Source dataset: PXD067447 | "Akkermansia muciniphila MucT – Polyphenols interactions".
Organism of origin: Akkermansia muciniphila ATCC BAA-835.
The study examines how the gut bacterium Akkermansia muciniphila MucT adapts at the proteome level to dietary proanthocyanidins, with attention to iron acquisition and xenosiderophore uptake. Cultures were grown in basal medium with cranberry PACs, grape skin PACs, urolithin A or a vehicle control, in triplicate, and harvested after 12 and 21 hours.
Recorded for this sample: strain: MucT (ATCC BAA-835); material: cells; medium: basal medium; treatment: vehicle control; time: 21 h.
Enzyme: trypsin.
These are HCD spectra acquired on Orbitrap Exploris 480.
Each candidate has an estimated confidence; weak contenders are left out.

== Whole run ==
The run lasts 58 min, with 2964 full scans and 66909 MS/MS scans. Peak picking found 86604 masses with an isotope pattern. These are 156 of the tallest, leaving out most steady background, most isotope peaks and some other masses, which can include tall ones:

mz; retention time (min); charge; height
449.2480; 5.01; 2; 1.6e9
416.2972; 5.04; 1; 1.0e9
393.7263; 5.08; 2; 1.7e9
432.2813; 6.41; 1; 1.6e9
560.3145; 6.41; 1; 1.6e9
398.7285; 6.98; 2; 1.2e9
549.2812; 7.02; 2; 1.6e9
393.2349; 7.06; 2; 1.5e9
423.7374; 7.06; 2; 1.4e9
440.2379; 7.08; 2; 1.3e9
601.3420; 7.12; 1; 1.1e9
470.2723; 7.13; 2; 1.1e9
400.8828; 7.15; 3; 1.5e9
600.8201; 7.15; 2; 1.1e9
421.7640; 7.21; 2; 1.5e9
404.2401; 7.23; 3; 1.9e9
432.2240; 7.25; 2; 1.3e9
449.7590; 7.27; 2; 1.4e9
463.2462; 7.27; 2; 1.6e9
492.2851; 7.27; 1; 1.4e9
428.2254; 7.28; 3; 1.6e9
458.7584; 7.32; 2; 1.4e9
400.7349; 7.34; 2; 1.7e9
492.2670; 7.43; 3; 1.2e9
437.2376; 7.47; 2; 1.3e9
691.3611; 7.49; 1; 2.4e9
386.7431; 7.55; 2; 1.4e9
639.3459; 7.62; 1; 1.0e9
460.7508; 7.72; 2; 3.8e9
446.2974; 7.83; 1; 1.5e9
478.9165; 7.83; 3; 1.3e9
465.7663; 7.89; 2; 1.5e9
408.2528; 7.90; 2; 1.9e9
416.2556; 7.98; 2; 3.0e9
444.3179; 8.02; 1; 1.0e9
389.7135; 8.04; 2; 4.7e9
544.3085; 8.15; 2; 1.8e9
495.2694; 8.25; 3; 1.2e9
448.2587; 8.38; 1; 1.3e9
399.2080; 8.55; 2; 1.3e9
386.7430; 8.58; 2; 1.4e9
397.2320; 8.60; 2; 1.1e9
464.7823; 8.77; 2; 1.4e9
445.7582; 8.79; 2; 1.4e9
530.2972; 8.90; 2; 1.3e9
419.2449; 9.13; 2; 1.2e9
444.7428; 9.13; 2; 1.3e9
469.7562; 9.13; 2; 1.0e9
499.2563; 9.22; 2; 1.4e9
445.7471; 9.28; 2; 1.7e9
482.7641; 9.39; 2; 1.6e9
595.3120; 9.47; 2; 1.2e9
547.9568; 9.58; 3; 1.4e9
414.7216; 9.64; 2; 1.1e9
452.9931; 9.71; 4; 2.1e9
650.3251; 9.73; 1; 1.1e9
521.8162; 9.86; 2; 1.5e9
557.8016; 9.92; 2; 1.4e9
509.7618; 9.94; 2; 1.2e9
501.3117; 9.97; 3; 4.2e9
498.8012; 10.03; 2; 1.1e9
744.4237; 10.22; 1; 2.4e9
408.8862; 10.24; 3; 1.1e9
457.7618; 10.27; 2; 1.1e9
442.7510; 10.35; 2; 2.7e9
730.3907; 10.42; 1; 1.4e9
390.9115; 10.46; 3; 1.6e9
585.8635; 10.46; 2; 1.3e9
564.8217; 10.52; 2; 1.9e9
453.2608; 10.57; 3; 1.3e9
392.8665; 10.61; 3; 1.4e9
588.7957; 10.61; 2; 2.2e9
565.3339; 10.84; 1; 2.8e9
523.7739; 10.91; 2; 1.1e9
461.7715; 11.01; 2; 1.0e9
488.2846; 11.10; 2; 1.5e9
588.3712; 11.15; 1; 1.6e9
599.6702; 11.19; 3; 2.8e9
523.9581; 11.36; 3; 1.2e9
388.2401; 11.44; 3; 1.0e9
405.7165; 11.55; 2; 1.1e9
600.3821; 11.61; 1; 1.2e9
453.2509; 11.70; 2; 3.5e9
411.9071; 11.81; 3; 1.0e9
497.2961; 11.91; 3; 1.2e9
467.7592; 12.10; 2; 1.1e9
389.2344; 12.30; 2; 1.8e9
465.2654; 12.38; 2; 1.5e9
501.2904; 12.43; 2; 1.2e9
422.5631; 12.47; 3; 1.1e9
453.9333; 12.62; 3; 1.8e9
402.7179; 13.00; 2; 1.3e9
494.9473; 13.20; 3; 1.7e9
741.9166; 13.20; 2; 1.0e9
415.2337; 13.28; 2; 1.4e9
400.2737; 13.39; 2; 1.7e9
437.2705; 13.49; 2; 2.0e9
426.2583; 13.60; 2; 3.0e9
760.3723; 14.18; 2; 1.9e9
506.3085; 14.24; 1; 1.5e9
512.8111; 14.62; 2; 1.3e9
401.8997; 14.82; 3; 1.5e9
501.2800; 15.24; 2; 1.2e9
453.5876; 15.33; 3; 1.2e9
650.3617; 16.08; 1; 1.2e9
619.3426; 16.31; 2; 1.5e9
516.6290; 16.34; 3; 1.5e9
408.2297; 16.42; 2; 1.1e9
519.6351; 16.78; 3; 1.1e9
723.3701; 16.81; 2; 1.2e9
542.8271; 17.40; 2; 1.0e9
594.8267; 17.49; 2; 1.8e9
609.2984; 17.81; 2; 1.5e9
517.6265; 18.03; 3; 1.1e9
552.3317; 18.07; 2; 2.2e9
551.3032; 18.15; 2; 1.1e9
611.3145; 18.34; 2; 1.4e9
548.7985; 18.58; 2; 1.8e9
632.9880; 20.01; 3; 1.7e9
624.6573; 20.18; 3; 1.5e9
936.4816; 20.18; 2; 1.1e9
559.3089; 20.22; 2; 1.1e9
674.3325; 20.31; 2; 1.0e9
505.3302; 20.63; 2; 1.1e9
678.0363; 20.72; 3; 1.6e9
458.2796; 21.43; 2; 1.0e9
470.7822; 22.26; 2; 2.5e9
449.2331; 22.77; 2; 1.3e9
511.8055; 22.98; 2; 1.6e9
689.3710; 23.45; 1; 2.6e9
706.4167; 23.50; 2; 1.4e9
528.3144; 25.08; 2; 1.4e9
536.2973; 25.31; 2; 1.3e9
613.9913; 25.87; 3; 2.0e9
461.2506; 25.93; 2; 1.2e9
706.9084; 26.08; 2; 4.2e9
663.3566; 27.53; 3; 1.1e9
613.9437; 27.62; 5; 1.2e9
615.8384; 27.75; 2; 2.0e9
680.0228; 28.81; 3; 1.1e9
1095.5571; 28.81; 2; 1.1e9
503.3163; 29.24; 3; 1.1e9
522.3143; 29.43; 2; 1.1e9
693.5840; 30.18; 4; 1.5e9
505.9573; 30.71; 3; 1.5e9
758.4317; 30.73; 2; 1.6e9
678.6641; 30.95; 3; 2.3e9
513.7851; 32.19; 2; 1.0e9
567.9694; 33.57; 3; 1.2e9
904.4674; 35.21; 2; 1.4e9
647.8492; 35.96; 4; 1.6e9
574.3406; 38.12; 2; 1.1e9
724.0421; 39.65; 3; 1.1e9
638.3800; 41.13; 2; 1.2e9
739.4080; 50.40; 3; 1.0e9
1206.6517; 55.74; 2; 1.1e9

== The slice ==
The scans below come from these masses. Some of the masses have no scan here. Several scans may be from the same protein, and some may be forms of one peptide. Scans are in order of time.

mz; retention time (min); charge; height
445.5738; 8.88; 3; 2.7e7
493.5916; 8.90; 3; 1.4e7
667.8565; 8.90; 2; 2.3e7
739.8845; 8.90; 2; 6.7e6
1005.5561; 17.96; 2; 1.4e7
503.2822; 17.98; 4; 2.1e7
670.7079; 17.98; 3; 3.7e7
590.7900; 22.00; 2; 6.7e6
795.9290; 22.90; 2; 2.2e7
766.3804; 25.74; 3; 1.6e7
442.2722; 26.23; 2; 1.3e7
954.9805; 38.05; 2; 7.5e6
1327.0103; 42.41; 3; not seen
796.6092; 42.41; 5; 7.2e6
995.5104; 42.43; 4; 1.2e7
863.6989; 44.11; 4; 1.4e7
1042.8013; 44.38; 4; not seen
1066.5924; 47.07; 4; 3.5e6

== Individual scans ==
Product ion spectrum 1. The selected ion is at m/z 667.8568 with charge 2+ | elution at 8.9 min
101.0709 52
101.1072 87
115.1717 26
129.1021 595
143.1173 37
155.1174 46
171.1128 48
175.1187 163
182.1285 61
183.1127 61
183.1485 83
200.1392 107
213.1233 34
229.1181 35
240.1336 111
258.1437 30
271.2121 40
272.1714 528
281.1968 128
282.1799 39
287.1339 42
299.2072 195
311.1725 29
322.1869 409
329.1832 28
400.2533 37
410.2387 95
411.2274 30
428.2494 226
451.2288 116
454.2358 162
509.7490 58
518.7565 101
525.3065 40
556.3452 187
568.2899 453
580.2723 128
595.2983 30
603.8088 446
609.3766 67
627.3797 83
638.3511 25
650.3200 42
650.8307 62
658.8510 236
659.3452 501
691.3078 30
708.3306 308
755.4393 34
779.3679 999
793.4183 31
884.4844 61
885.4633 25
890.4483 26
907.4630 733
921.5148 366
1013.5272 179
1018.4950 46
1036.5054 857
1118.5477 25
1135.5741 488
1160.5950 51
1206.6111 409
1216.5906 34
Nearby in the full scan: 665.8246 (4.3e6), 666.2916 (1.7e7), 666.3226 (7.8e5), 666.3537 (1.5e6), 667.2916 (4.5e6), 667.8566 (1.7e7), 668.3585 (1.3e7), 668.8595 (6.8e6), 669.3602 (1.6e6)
Interpretation: KAVEKAQEEFR
Conf.: 99%
Lower-ranked matches: none
Matched peaks: 101.0709 = imm Q; 101.1072 = a1; 143.1173 = int AV-28; 171.1128 = int AV; 175.1187 = y1; 182.1285 = b2-18; 183.1127 = b2-17; 200.1392 = b2; 229.1181 = int VE; 240.1336 = int EK-18; 258.1437 = int EK; 271.2121 = a3; 281.1968 = b3-18; 282.1799 = b3-17; 299.2072 = b3; 311.1725 = int EKA-18; 322.1869 = y2; 329.1832 = int EKA; 400.2533 = a4; 410.2387 = b4-18; 411.2274 = b4-17; 428.2494 = b4; 451.2288 = y3; 454.2358 = y7^2; 509.7490 = y8-18^2; 518.7565 = y8^2; 556.3452 = b5; 568.2899 = y9^2; 580.2723 = y4; 595.2983 = y10-17^2; 603.8088 = y10^2; 609.3766 = b6-18; 627.3797 = b6; 658.8510 = precursor-18^2; 659.3452 = precursor-17^2; 691.3078 = y5-17; 708.3306 = y5; 755.4393 = b7; 779.3679 = y6; 884.4844 = b8; 907.4630 = y7; 1013.5272 = b9; 1018.4950 = y8-18; 1036.5054 = y8; 1118.5477 = y9-17; 1135.5741 = y9; 1160.5950 = b10; 1206.6111 = y10

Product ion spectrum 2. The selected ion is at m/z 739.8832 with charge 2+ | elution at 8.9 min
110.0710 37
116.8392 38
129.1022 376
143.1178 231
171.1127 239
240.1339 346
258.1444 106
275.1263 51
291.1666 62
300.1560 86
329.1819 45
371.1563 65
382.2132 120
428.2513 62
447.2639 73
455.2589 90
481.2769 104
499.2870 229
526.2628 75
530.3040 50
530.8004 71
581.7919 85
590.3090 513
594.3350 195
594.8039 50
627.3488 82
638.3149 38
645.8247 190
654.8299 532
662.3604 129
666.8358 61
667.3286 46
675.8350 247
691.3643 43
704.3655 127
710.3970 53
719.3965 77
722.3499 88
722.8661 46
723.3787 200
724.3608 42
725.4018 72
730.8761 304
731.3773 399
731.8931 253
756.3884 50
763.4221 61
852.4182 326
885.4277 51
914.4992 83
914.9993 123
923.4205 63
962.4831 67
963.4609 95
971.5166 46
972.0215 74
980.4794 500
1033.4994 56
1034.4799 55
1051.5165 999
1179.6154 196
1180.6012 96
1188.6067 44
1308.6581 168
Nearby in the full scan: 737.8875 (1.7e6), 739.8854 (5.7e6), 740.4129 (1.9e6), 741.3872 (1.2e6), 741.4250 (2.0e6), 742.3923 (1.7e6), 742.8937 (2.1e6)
Interpretation: AVEKAQEEFRSGK
Conf.: 99%
Lower-ranked matches: none
Matched peaks: 129.1022 = y1-18; 143.1178 = a2; 171.1127 = b2; 240.1339 = int EK-18; 258.1444 = int EK; 291.1666 = y3; 300.1560 = b3; 329.1819 = int EKA; 428.2513 = b4; 447.2639 = y4; 481.2769 = b5-18; 499.2870 = b5; 526.2628 = y9^2; 581.7919 = y10-17^2; 590.3090 = y10^2; 594.3350 = y5; 594.8039 = b10^2; 627.3488 = b6; 638.3149 = b11^2; 645.8247 = y11-18^2; 654.8299 = y11^2; 666.8358 = b12^2; 704.3655 = y12^2; 723.3787 = y6; 730.8761 = precursor-18^2; 731.3773 = precursor-17^2; 756.3884 = b7; 852.4182 = y7; 885.4277 = b8; 963.4609 = y8-17; 980.4794 = y8; 1033.4994 = y9-18; 1034.4799 = y9-17; 1051.5165 = y9; 1179.6154 = y10; 1188.6067 = b10; 1308.6581 = y11

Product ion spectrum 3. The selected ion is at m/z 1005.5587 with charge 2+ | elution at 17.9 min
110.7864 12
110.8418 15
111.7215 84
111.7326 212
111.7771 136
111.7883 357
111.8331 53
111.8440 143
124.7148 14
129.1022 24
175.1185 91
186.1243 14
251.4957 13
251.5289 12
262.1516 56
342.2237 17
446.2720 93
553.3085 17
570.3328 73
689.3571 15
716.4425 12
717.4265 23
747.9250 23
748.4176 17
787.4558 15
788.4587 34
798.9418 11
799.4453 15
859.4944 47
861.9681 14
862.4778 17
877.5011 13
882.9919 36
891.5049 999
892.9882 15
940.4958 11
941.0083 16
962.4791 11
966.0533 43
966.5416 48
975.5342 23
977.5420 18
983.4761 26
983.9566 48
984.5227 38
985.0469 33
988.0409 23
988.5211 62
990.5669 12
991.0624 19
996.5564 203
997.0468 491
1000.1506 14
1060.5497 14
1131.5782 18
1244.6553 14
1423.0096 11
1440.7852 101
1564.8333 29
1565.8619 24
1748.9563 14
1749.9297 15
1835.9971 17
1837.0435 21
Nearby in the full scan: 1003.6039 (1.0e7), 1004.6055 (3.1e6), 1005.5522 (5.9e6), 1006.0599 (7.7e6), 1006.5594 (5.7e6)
Interpretation: LDGKRPVLASNAVGGESALR
Conf.: 99%
Lower-ranked matches: none
Matched peaks: 175.1185 = y1; 186.1243 = int GK; 342.2237 = int GKR; 446.2720 = y4; 553.3085 = b5-17; 570.3328 = b5; 689.3571 = y7; 798.9418 = y16^2; 799.4453 = y16^2 isotope; 861.9681 = b18^2; 882.9919 = y18-17^2; 891.5049 = y18^2; 940.4958 = y19-17^2; 996.5564 = precursor-18^2; 997.0468 = precursor-17^2; 1060.5497 = y11; 1131.5782 = y12; 1244.6553 = y13; 1440.7852 = y15; 1564.8333 = b16; 1835.9971 = b19

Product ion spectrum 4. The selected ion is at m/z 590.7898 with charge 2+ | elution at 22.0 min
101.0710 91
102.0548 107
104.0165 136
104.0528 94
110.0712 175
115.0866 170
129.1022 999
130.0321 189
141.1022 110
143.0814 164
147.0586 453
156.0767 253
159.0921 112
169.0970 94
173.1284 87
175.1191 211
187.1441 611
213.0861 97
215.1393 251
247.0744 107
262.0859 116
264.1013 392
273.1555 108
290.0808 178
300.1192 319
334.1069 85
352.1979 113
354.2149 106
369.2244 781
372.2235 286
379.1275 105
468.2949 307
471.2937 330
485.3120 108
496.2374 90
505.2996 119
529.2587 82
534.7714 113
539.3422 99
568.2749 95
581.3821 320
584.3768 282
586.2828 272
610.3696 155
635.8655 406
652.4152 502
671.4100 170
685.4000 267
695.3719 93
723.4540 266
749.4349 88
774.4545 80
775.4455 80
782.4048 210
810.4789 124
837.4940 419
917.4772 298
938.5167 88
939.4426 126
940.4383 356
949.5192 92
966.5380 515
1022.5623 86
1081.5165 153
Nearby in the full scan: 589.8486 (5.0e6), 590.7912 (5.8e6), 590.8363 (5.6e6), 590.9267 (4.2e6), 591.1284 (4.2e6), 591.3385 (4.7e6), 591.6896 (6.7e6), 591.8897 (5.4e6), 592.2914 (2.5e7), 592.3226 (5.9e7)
Interpretation: SGKVVLSMDC[Propionamide]A
Conf.: 75%
Lower-ranked matches: anything else (25%)
Matched peaks: 104.0528 = imm M; 264.1013 = y2; 273.1555 = b3; 354.2149 = b4-18; 372.2235 = b4; 379.1275 = y3; 471.2937 = b5; 584.3768 = b6; 671.4100 = b7; 917.4772 = b9

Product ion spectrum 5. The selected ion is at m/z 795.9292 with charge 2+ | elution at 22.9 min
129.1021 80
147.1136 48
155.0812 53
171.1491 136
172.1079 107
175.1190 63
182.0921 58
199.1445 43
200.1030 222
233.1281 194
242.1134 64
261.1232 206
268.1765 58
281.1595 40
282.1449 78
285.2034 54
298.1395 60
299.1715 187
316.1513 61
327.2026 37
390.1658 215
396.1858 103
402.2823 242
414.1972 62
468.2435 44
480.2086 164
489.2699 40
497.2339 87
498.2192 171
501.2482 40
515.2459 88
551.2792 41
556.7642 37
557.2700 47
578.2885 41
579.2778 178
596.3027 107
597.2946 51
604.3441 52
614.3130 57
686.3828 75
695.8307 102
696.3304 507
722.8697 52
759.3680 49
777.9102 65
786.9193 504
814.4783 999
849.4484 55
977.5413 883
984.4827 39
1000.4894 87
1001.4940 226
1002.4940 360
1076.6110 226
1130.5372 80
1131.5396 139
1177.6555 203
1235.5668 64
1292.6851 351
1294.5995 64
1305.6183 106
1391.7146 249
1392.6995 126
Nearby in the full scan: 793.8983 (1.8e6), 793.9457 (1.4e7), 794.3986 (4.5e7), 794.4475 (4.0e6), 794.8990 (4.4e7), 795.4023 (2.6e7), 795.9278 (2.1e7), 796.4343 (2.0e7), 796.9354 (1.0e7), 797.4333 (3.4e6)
Interpretation: QAVDTVYPLSDVRK
Conf.: 99%
Lower-ranked matches: none
Matched peaks: 129.1021 = y1-18; 147.1136 = y1; 172.1079 = a2; 182.0921 = b2-18; 200.1030 = b2; 233.1281 = int YP-28; 261.1232 = int YP; 281.1595 = b3-18; 282.1449 = b3-17; 285.2034 = y2-18; 298.1395 = int VDT-18; 299.1715 = b3; 316.1513 = int VDT; 396.1858 = b4-18; 402.2823 = y3; 414.1972 = b4; 489.2699 = y8^2; 497.2339 = b5-18; 498.2192 = b5-17; 515.2459 = b5; 596.3027 = b6-18; 604.3441 = y5; 614.3130 = b6; 722.8697 = b13^2; 759.3680 = b7-18; 786.9193 = precursor-18^2; 814.4783 = y7; 977.5413 = y8; 1076.6110 = y9; 1177.6555 = y10; 1292.6851 = y11

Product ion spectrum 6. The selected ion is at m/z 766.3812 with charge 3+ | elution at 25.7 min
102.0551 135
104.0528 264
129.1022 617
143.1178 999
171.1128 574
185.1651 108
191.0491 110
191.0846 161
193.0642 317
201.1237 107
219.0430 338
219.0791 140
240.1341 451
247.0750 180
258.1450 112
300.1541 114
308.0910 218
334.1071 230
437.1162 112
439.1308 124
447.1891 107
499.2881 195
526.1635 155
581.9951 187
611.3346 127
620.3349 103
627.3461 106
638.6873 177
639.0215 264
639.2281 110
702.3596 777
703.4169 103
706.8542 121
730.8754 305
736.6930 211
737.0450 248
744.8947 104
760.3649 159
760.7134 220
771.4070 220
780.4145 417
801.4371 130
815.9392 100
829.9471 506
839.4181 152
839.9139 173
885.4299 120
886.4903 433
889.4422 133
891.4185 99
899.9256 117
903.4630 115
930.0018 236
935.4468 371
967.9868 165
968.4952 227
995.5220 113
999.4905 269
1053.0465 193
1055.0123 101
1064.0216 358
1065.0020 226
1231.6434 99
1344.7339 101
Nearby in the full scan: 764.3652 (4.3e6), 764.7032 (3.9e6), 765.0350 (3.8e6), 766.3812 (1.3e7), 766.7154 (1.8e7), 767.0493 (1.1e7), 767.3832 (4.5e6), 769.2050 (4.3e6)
Compared with scan 2, the neutral mass is about 818.37 Da heavier. Shared peaks include that scan's b2, b3, b5, b6 and b8. Moved by the same mass, divided by the ion's charge: scan 2's y9^2 to 935.4468 (y17^2 here), y10^2 to 999.4905 (y18^2 here), y11^2 to 1064.0216 (y19^2 here).
Interpretation: AVEKAQEEFRSGKVVLSMDCA
Conf.: 99%
Lower-ranked matches: none
Matched peaks: 102.0551 = imm E; 104.0528 = imm M; 143.1178 = a2; 171.1128 = b2; 191.0491 = int DC-28; 191.0846 = int SM-28; 193.0642 = y2; 201.1237 = int LS; 219.0430 = int DC; 219.0791 = int SM; 240.1341 = int EK-18; 247.0750 = int MD; 258.1450 = int EK; 300.1541 = b3; 308.0910 = y3; 334.1071 = int SMD; 437.1162 = int SMDC; 439.1308 = y4; 447.1891 = int LSMD; 499.2881 = b5; 526.1635 = y5; 627.3461 = b6; 706.8542 = y13^2; 730.8754 = b13^2; 760.7134 = precursor-17^3; 771.4070 = b14-18^2; 780.4145 = b14^2; 829.9471 = b15^2; 885.4299 = b8; 886.4903 = b16^2; 891.4185 = y16-17^2; 899.9256 = y16^2; 930.0018 = b17^2; 935.4468 = y17^2; 995.5220 = b18^2; 999.4905 = y18^2; 1053.0465 = b19^2; 1055.0123 = y19-18^2; 1064.0216 = y19^2

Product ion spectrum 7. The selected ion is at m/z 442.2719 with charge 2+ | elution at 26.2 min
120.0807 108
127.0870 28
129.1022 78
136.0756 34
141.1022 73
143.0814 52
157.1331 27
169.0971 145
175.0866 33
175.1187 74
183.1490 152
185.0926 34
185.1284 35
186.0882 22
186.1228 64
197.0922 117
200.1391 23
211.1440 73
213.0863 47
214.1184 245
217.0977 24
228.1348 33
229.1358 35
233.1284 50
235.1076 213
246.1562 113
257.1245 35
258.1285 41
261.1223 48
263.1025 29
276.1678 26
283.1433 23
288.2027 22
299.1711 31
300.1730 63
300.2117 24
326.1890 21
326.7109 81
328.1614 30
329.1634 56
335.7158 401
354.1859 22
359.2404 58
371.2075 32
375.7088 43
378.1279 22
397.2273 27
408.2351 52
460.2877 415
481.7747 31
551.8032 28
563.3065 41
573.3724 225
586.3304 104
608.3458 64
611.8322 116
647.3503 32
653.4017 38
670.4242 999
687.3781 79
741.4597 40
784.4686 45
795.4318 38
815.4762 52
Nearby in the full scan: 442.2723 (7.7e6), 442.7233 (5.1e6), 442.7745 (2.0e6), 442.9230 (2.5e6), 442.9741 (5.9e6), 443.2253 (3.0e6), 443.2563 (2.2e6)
Interpretation: VNPLTALR
Conf.: 99%
Lower-ranked matches: none
Matched peaks: 157.1331 = int AL-28; 175.1187 = y1; 183.1490 = int PL-28; 185.1284 = int AL; 186.1228 = a2; 197.0922 = b2-17; 211.1440 = int PL; 214.1184 = b2; 288.2027 = y2; 326.7109 = y6-18^2; 335.7158 = y6^2; 359.2404 = y3; 460.2877 = y4; 573.3724 = y5; 653.4017 = y6-17; 670.4242 = y6; 784.4686 = y7
Probable co-eluting peptide: DFDPAPYFKTPKDAR, charge 4, m/z 442.72; its peaks: 246.1562 = y2; 263.1025 = b2; 378.1279 = b3; 586.3304 = y5; 687.3781 = y6; 815.4762 = y7

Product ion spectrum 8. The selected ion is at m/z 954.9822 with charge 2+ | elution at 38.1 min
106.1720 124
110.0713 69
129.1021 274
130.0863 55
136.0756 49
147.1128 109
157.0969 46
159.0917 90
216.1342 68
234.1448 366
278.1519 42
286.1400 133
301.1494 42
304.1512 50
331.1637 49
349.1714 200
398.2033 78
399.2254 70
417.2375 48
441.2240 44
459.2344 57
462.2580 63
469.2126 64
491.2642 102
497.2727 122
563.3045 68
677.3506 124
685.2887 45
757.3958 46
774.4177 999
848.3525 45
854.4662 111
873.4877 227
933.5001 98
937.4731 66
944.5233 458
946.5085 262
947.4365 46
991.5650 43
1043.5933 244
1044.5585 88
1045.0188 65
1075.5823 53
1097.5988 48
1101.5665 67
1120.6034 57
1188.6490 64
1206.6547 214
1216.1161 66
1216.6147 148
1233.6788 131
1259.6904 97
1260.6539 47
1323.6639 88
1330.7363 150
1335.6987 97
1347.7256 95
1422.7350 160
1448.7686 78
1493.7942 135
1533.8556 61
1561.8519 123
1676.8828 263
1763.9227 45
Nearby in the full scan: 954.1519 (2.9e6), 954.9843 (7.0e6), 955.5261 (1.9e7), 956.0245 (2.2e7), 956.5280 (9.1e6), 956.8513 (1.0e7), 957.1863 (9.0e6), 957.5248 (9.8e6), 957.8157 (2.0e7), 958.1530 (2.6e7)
Interpretation: GVGSWSEYVAVPSVNVMK
Conf.: 99%
Lower-ranked matches: none
Matched peaks: 129.1021 = a2; 130.0863 = y1-17; 136.0756 = imm Y; 147.1128 = y1; 157.0969 = b2; 159.0917 = imm W; 278.1519 = y2; 301.1494 = b4; 398.2033 = int PSVN; 491.2642 = y4; 497.2727 = int PSVNV; 685.2887 = b7-18; 757.3958 = y7-17; 774.4177 = y7; 848.3525 = b8-18; 873.4877 = y8; 944.5233 = y9; 1043.5933 = y10; 1188.6490 = y11-18; 1206.6547 = y11; 1335.6987 = y12; 1422.7350 = y13
Probable co-eluting peptide: TTTLYAALREINTIDSK, charge 2, m/z 955.52; its peaks: 234.1448 = y2; 304.1512 = b3; 349.1714 = y3; 417.2375 = b4; 462.2580 = y4; 563.3045 = y5; 677.3506 = y6; 1120.6034 = b10; 1233.6788 = b11; 1259.6904 = y11; 1330.7363 = y12; 1347.7256 = b12; 1448.7686 = b13; 1493.7942 = y13; 1561.8519 = b14; 1676.8828 = b15; 1763.9227 = b16

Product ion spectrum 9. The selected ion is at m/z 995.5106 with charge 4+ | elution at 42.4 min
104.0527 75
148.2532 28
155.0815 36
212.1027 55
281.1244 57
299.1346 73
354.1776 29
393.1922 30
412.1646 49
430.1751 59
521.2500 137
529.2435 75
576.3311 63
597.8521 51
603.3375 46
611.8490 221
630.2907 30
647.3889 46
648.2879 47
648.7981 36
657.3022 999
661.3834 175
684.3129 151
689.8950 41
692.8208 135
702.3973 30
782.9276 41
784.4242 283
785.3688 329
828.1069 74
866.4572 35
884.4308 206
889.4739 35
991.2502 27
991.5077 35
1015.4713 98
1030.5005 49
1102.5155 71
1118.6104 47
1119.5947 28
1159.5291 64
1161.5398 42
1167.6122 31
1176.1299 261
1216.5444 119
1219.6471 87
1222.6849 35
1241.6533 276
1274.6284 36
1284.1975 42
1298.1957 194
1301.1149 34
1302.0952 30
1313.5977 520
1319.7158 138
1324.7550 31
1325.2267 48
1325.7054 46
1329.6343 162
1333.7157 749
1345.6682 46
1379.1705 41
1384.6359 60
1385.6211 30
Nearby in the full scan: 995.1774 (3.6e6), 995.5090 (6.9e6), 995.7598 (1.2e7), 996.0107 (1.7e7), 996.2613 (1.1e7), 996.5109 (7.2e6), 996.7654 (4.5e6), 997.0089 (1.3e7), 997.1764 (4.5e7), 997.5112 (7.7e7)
Interpretation: LDGKRPVLASNAVGGESALRLMDMLAPGGSMVTYGAMSR
Conf.: 99%
Lower-ranked matches: none
Matched peaks: 104.0527 = imm M; 155.0815 = int PG; 212.1027 = int PGG; 299.1346 = int PGGS; 393.1922 = y3; 430.1751 = int PGGSM; 521.2500 = y5; 529.2435 = int PGGSMV; 576.3311 = b11^2; 603.3375 = b12-17^2; 611.8490 = b12^2; 648.7981 = y13-17^2; 657.3022 = y13^2; 661.3834 = b13^2; 684.3129 = y6; 689.8950 = b14^2; 692.8208 = y14^2; 702.3973 = b21^3; 782.9276 = b16^2; 784.4242 = b23^3; 785.3688 = y7; 828.1069 = b24^3; 884.4308 = y8; 889.4739 = b26^3; 991.2502 = precursor-17^4; 991.5077 = precursor-17^4 isotope; 1015.4713 = y9; 1102.5155 = y10; 1118.6104 = b22^2; 1159.5291 = y11; 1167.6122 = b23-17^2; 1176.1299 = b23^2; 1216.5444 = y12; 1222.6849 = b12; 1241.6533 = b24^2; 1298.1957 = b25^2; 1301.1149 = y25^2; 1313.5977 = y13; 1329.6343 = y26^2; 1333.7157 = b26^2; 1379.1705 = y27^2; 1384.6359 = y14

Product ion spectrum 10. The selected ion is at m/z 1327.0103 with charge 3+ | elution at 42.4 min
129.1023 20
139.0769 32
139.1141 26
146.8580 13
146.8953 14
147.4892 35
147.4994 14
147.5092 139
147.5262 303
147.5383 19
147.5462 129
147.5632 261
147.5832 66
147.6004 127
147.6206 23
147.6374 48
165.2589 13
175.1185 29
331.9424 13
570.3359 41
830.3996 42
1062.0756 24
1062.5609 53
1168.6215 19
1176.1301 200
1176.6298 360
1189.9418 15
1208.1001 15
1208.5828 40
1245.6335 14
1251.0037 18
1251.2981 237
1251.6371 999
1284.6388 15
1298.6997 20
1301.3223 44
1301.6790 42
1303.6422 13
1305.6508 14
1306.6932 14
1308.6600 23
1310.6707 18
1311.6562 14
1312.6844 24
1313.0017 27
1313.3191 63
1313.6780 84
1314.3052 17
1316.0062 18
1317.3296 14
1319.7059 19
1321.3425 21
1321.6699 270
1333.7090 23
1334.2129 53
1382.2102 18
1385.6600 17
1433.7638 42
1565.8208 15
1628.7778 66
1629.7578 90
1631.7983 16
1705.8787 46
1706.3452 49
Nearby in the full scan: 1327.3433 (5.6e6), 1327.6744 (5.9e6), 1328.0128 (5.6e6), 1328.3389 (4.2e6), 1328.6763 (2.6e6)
Interpretation: LDGKRPVLASNAVGGESALRLMDMLAPGGSMVTYGAMSR
Conf.: 60%
Lower-ranked matches: anything else (40%)
Matched peaks: 175.1185 = y1; 570.3359 = b5; 1176.1301 = b23^2; 1176.6298 = b23^2 isotope; 1208.1001 = y23^2; 1321.3425 = precursor-17^3; 1333.7090 = b26^2; 1334.2129 = b26^2 isotope; 1628.7778 = y16; 1705.8787 = b18-17

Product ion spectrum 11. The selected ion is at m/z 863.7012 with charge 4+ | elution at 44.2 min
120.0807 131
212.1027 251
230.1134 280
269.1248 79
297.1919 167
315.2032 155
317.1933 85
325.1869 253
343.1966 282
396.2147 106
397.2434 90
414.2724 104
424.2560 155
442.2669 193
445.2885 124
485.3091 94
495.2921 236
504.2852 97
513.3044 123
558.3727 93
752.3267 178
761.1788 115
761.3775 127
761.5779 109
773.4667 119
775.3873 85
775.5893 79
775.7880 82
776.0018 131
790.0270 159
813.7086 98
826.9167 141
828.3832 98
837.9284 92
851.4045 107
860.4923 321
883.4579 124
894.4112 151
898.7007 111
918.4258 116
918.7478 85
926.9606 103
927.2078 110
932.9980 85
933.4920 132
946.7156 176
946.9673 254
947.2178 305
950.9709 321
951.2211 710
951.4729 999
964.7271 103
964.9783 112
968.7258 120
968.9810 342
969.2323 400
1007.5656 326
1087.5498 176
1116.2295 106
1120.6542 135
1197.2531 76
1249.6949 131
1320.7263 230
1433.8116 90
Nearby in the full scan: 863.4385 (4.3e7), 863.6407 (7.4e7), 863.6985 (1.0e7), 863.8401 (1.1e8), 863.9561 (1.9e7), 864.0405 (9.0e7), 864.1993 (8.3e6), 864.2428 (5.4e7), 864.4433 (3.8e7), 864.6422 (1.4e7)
Interpretation: RPDELRDELTALGADLVVGEDDGDVVKNTLAR
Conf.: 60%
Lower-ranked matches: anything else (40%)
Matched peaks: 343.1966 = y6-17^2; 442.2669 = y8-17^2; 826.9167 = b15^2; 851.4045 = b24^3; 883.4579 = b16^2; 932.9980 = b17^2; 933.4920 = b17^2 isotope
Probable co-eluting peptide: AGTLVAPNGWSPEHGPREDGVMHDQQLIAELFSNTIKAAR, charge 5, m/z 863.44; its peaks: 230.1134 = b3; 317.1933 = y3; 445.2885 = y4; 513.3044 = b6; 558.3727 = y5; 773.4667 = y7; 860.4923 = y8; 1007.5656 = y9; 1120.6542 = y10; 1249.6949 = y11; 1320.7263 = y12; 1433.8116 = y13

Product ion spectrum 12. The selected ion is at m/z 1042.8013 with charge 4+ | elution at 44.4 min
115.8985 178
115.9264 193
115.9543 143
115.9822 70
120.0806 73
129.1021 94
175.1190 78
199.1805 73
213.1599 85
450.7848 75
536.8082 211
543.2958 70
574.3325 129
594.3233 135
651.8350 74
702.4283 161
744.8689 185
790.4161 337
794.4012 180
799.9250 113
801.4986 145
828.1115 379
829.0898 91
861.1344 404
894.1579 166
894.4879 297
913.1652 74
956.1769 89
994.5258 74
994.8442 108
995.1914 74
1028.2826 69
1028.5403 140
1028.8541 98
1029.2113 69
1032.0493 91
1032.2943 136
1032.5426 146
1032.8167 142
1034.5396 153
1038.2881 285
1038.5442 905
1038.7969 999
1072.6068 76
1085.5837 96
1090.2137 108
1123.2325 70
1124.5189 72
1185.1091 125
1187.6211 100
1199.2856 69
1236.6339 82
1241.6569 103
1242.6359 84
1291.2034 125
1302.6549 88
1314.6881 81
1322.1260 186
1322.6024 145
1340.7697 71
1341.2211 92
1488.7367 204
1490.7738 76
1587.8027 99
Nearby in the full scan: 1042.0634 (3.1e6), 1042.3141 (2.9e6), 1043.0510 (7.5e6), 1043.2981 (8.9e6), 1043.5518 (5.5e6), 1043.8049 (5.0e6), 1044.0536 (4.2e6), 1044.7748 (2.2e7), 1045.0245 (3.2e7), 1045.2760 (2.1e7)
Interpretation: TVNFVRRPDELRDELTALGADLVVGEDDGDVVKNTLAR
Conf.: 90%
Lower-ranked matches: none
Matched peaks: 120.0806 = imm F; 175.1190 = y1; 213.1599 = int LV; 450.7848 = y8^2; 536.8082 = y10^2; 543.2958 = b9^2; 574.3325 = y5; 594.3233 = y11^2; 651.8350 = y12^2; 702.4283 = y6; 744.8689 = y14^2; 790.4161 = b21^3; 794.4012 = y15^2; 799.9250 = b13^2; 801.4986 = y7; 828.1115 = b22^3; 861.1344 = b23^3; 894.1579 = b24^3; 894.4879 = b24^3 isotope; 913.1652 = b25^3; 956.1769 = b26^3; 994.5258 = b27^3; 1028.5403 = y29^3; 1038.2881 = precursor-18^4; 1038.5442 = precursor-17^4; 1038.7969 = precursor-17^4 isotope; 1072.6068 = y10; 1085.5837 = b9; 1090.2137 = b30^3; 1123.2325 = b31^3; 1185.1091 = b21^2; 1187.6211 = y11; 1241.6569 = b22^2; 1291.2034 = b23^2; 1302.6549 = y12; 1488.7367 = y14; 1587.8027 = y15

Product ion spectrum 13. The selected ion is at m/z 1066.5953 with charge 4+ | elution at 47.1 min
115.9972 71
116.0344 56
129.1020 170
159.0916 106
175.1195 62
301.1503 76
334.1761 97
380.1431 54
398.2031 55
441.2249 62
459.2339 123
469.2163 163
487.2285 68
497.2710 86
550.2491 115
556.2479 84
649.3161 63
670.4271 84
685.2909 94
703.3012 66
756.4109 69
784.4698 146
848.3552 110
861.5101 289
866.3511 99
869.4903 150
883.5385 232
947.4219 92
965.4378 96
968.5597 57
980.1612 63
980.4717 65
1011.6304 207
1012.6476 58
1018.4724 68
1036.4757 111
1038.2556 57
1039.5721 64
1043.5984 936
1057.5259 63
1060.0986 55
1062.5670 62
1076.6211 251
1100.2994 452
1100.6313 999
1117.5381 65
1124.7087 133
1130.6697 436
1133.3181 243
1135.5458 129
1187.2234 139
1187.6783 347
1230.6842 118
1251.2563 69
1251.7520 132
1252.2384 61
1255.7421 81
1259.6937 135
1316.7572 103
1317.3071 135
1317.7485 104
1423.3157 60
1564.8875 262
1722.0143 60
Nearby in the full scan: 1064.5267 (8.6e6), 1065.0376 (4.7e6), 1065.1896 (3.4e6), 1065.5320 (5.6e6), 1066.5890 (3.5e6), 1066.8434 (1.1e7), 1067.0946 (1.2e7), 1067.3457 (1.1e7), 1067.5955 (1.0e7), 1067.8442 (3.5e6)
Against scan 7, the neutral mass is about 3379.82 Da heavier. Recurring here: that scan's y1, y6 and y7.
Interpretation: GVGSWSEYVAVPSVNVMKLPVKVDPVQAAMLKVNPLTALR
Conf.: 99%
Lower-ranked matches: none
Matched peaks: 129.1020 = a2; 159.0916 = imm W; 175.1195 = y1; 301.1503 = b4; 334.1761 = int YVA; 380.1431 = int SEY; 398.2031 = int PSVN; 459.2339 = a5; 469.2163 = b5-18; 487.2285 = b5; 497.2710 = int PSVNV; 556.2479 = b6-18; 670.4271 = y6; 685.2909 = b7-18; 703.3012 = b7; 784.4698 = y7; 848.3552 = b8-18; 861.5101 = y16^2; 866.3511 = b8; 883.5385 = y8; 947.4219 = b9-18; 965.4378 = b9; 968.5597 = y18^2; 1011.6304 = y9; 1018.4724 = b10-18; 1036.4757 = b10; 1043.5984 = y29^3; 1076.6211 = y30^3; 1100.2994 = y31^3; 1100.6313 = y31^3 isotope; 1117.5381 = b11-18; 1124.7087 = y10; 1130.6697 = y21^2; 1133.3181 = y32^3; 1135.5458 = b11; 1187.2234 = y22^2; 1187.6783 = y33^3; 1230.6842 = y34^3; 1251.2563 = y23^2; 1251.7520 = y23^2 isotope; 1255.7421 = y11; 1259.6937 = y35^3; 1316.7572 = y24^2; 1423.3157 = y26^2; 1564.8875 = y29^2; 1722.0143 = y16

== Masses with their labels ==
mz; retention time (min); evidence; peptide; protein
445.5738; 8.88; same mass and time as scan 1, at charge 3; KAVEKAQEEFR; enoyl-[acyl-carrier-protein] reductase (B2URD0)
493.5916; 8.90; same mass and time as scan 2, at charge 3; AVEKAQEEFRSGK; enoyl-[acyl-carrier-protein] reductase (B2URD0)
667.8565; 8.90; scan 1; KAVEKAQEEFR; enoyl-[acyl-carrier-protein] reductase (B2URD0)
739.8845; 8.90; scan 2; AVEKAQEEFRSGK; enoyl-[acyl-carrier-protein] reductase (B2URD0)
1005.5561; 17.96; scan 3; LDGKRPVLASNAVGGESALR; enoyl-[acyl-carrier-protein] reductase (B2URD0)
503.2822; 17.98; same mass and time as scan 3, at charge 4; LDGKRPVLASNAVGGESALR; enoyl-[acyl-carrier-protein] reductase (B2URD0)
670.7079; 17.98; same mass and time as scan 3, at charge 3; LDGKRPVLASNAVGGESALR; enoyl-[acyl-carrier-protein] reductase (B2URD0)
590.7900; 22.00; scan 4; SGKVVLSMDC[Propionamide]A (uncertain); enoyl-[acyl-carrier-protein] reductase (B2URD0), if the peptide is right
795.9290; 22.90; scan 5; QAVDTVYPLSDVRK; enoyl-[acyl-carrier-protein] reductase (B2URD0)
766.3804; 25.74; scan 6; AVEKAQEEFRSGKVVLSMDCA; enoyl-[acyl-carrier-protein] reductase (B2URD0)
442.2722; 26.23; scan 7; VNPLTALR; enoyl-[acyl-carrier-protein] reductase (B2URD0)
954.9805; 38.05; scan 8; GVGSWSEYVAVPSVNVMK; enoyl-[acyl-carrier-protein] reductase (B2URD0)
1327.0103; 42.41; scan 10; LDGKRPVLASNAVGGESALRLMDMLAPGGSMVTYGAMSR (uncertain); enoyl-[acyl-carrier-protein] reductase (B2URD0), if the peptide is right
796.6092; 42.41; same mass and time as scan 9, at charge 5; LDGKRPVLASNAVGGESALRLMDMLAPGGSMVTYGAMSR; enoyl-[acyl-carrier-protein] reductase (B2URD0)
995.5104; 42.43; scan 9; LDGKRPVLASNAVGGESALRLMDMLAPGGSMVTYGAMSR; enoyl-[acyl-carrier-protein] reductase (B2URD0)
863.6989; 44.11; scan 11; RPDELRDELTALGADLVVGEDDGDVVKNTLAR (uncertain); enoyl-[acyl-carrier-protein] reductase (B2URD0), if the peptide is right
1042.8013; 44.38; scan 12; TVNFVRRPDELRDELTALGADLVVGEDDGDVVKNTLAR; enoyl-[acyl-carrier-protein] reductase (B2URD0)
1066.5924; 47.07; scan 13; GVGSWSEYVAVPSVNVMKLPVKVDPVQAAMLKVNPLTALR; enoyl-[acyl-carrier-protein] reductase (B2URD0)

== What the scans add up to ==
- Scans 1, 2, 3, 5, 6, 7, 8, 9, 12 and 13: 10 peptides of enoyl-[acyl-carrier-protein] reductase (Amuc_1190, B2URD0). These scans cover residues 94-133, 171-247 and 299-333 of its 333 residues. Scans 4, 10 and 11 may belong here too.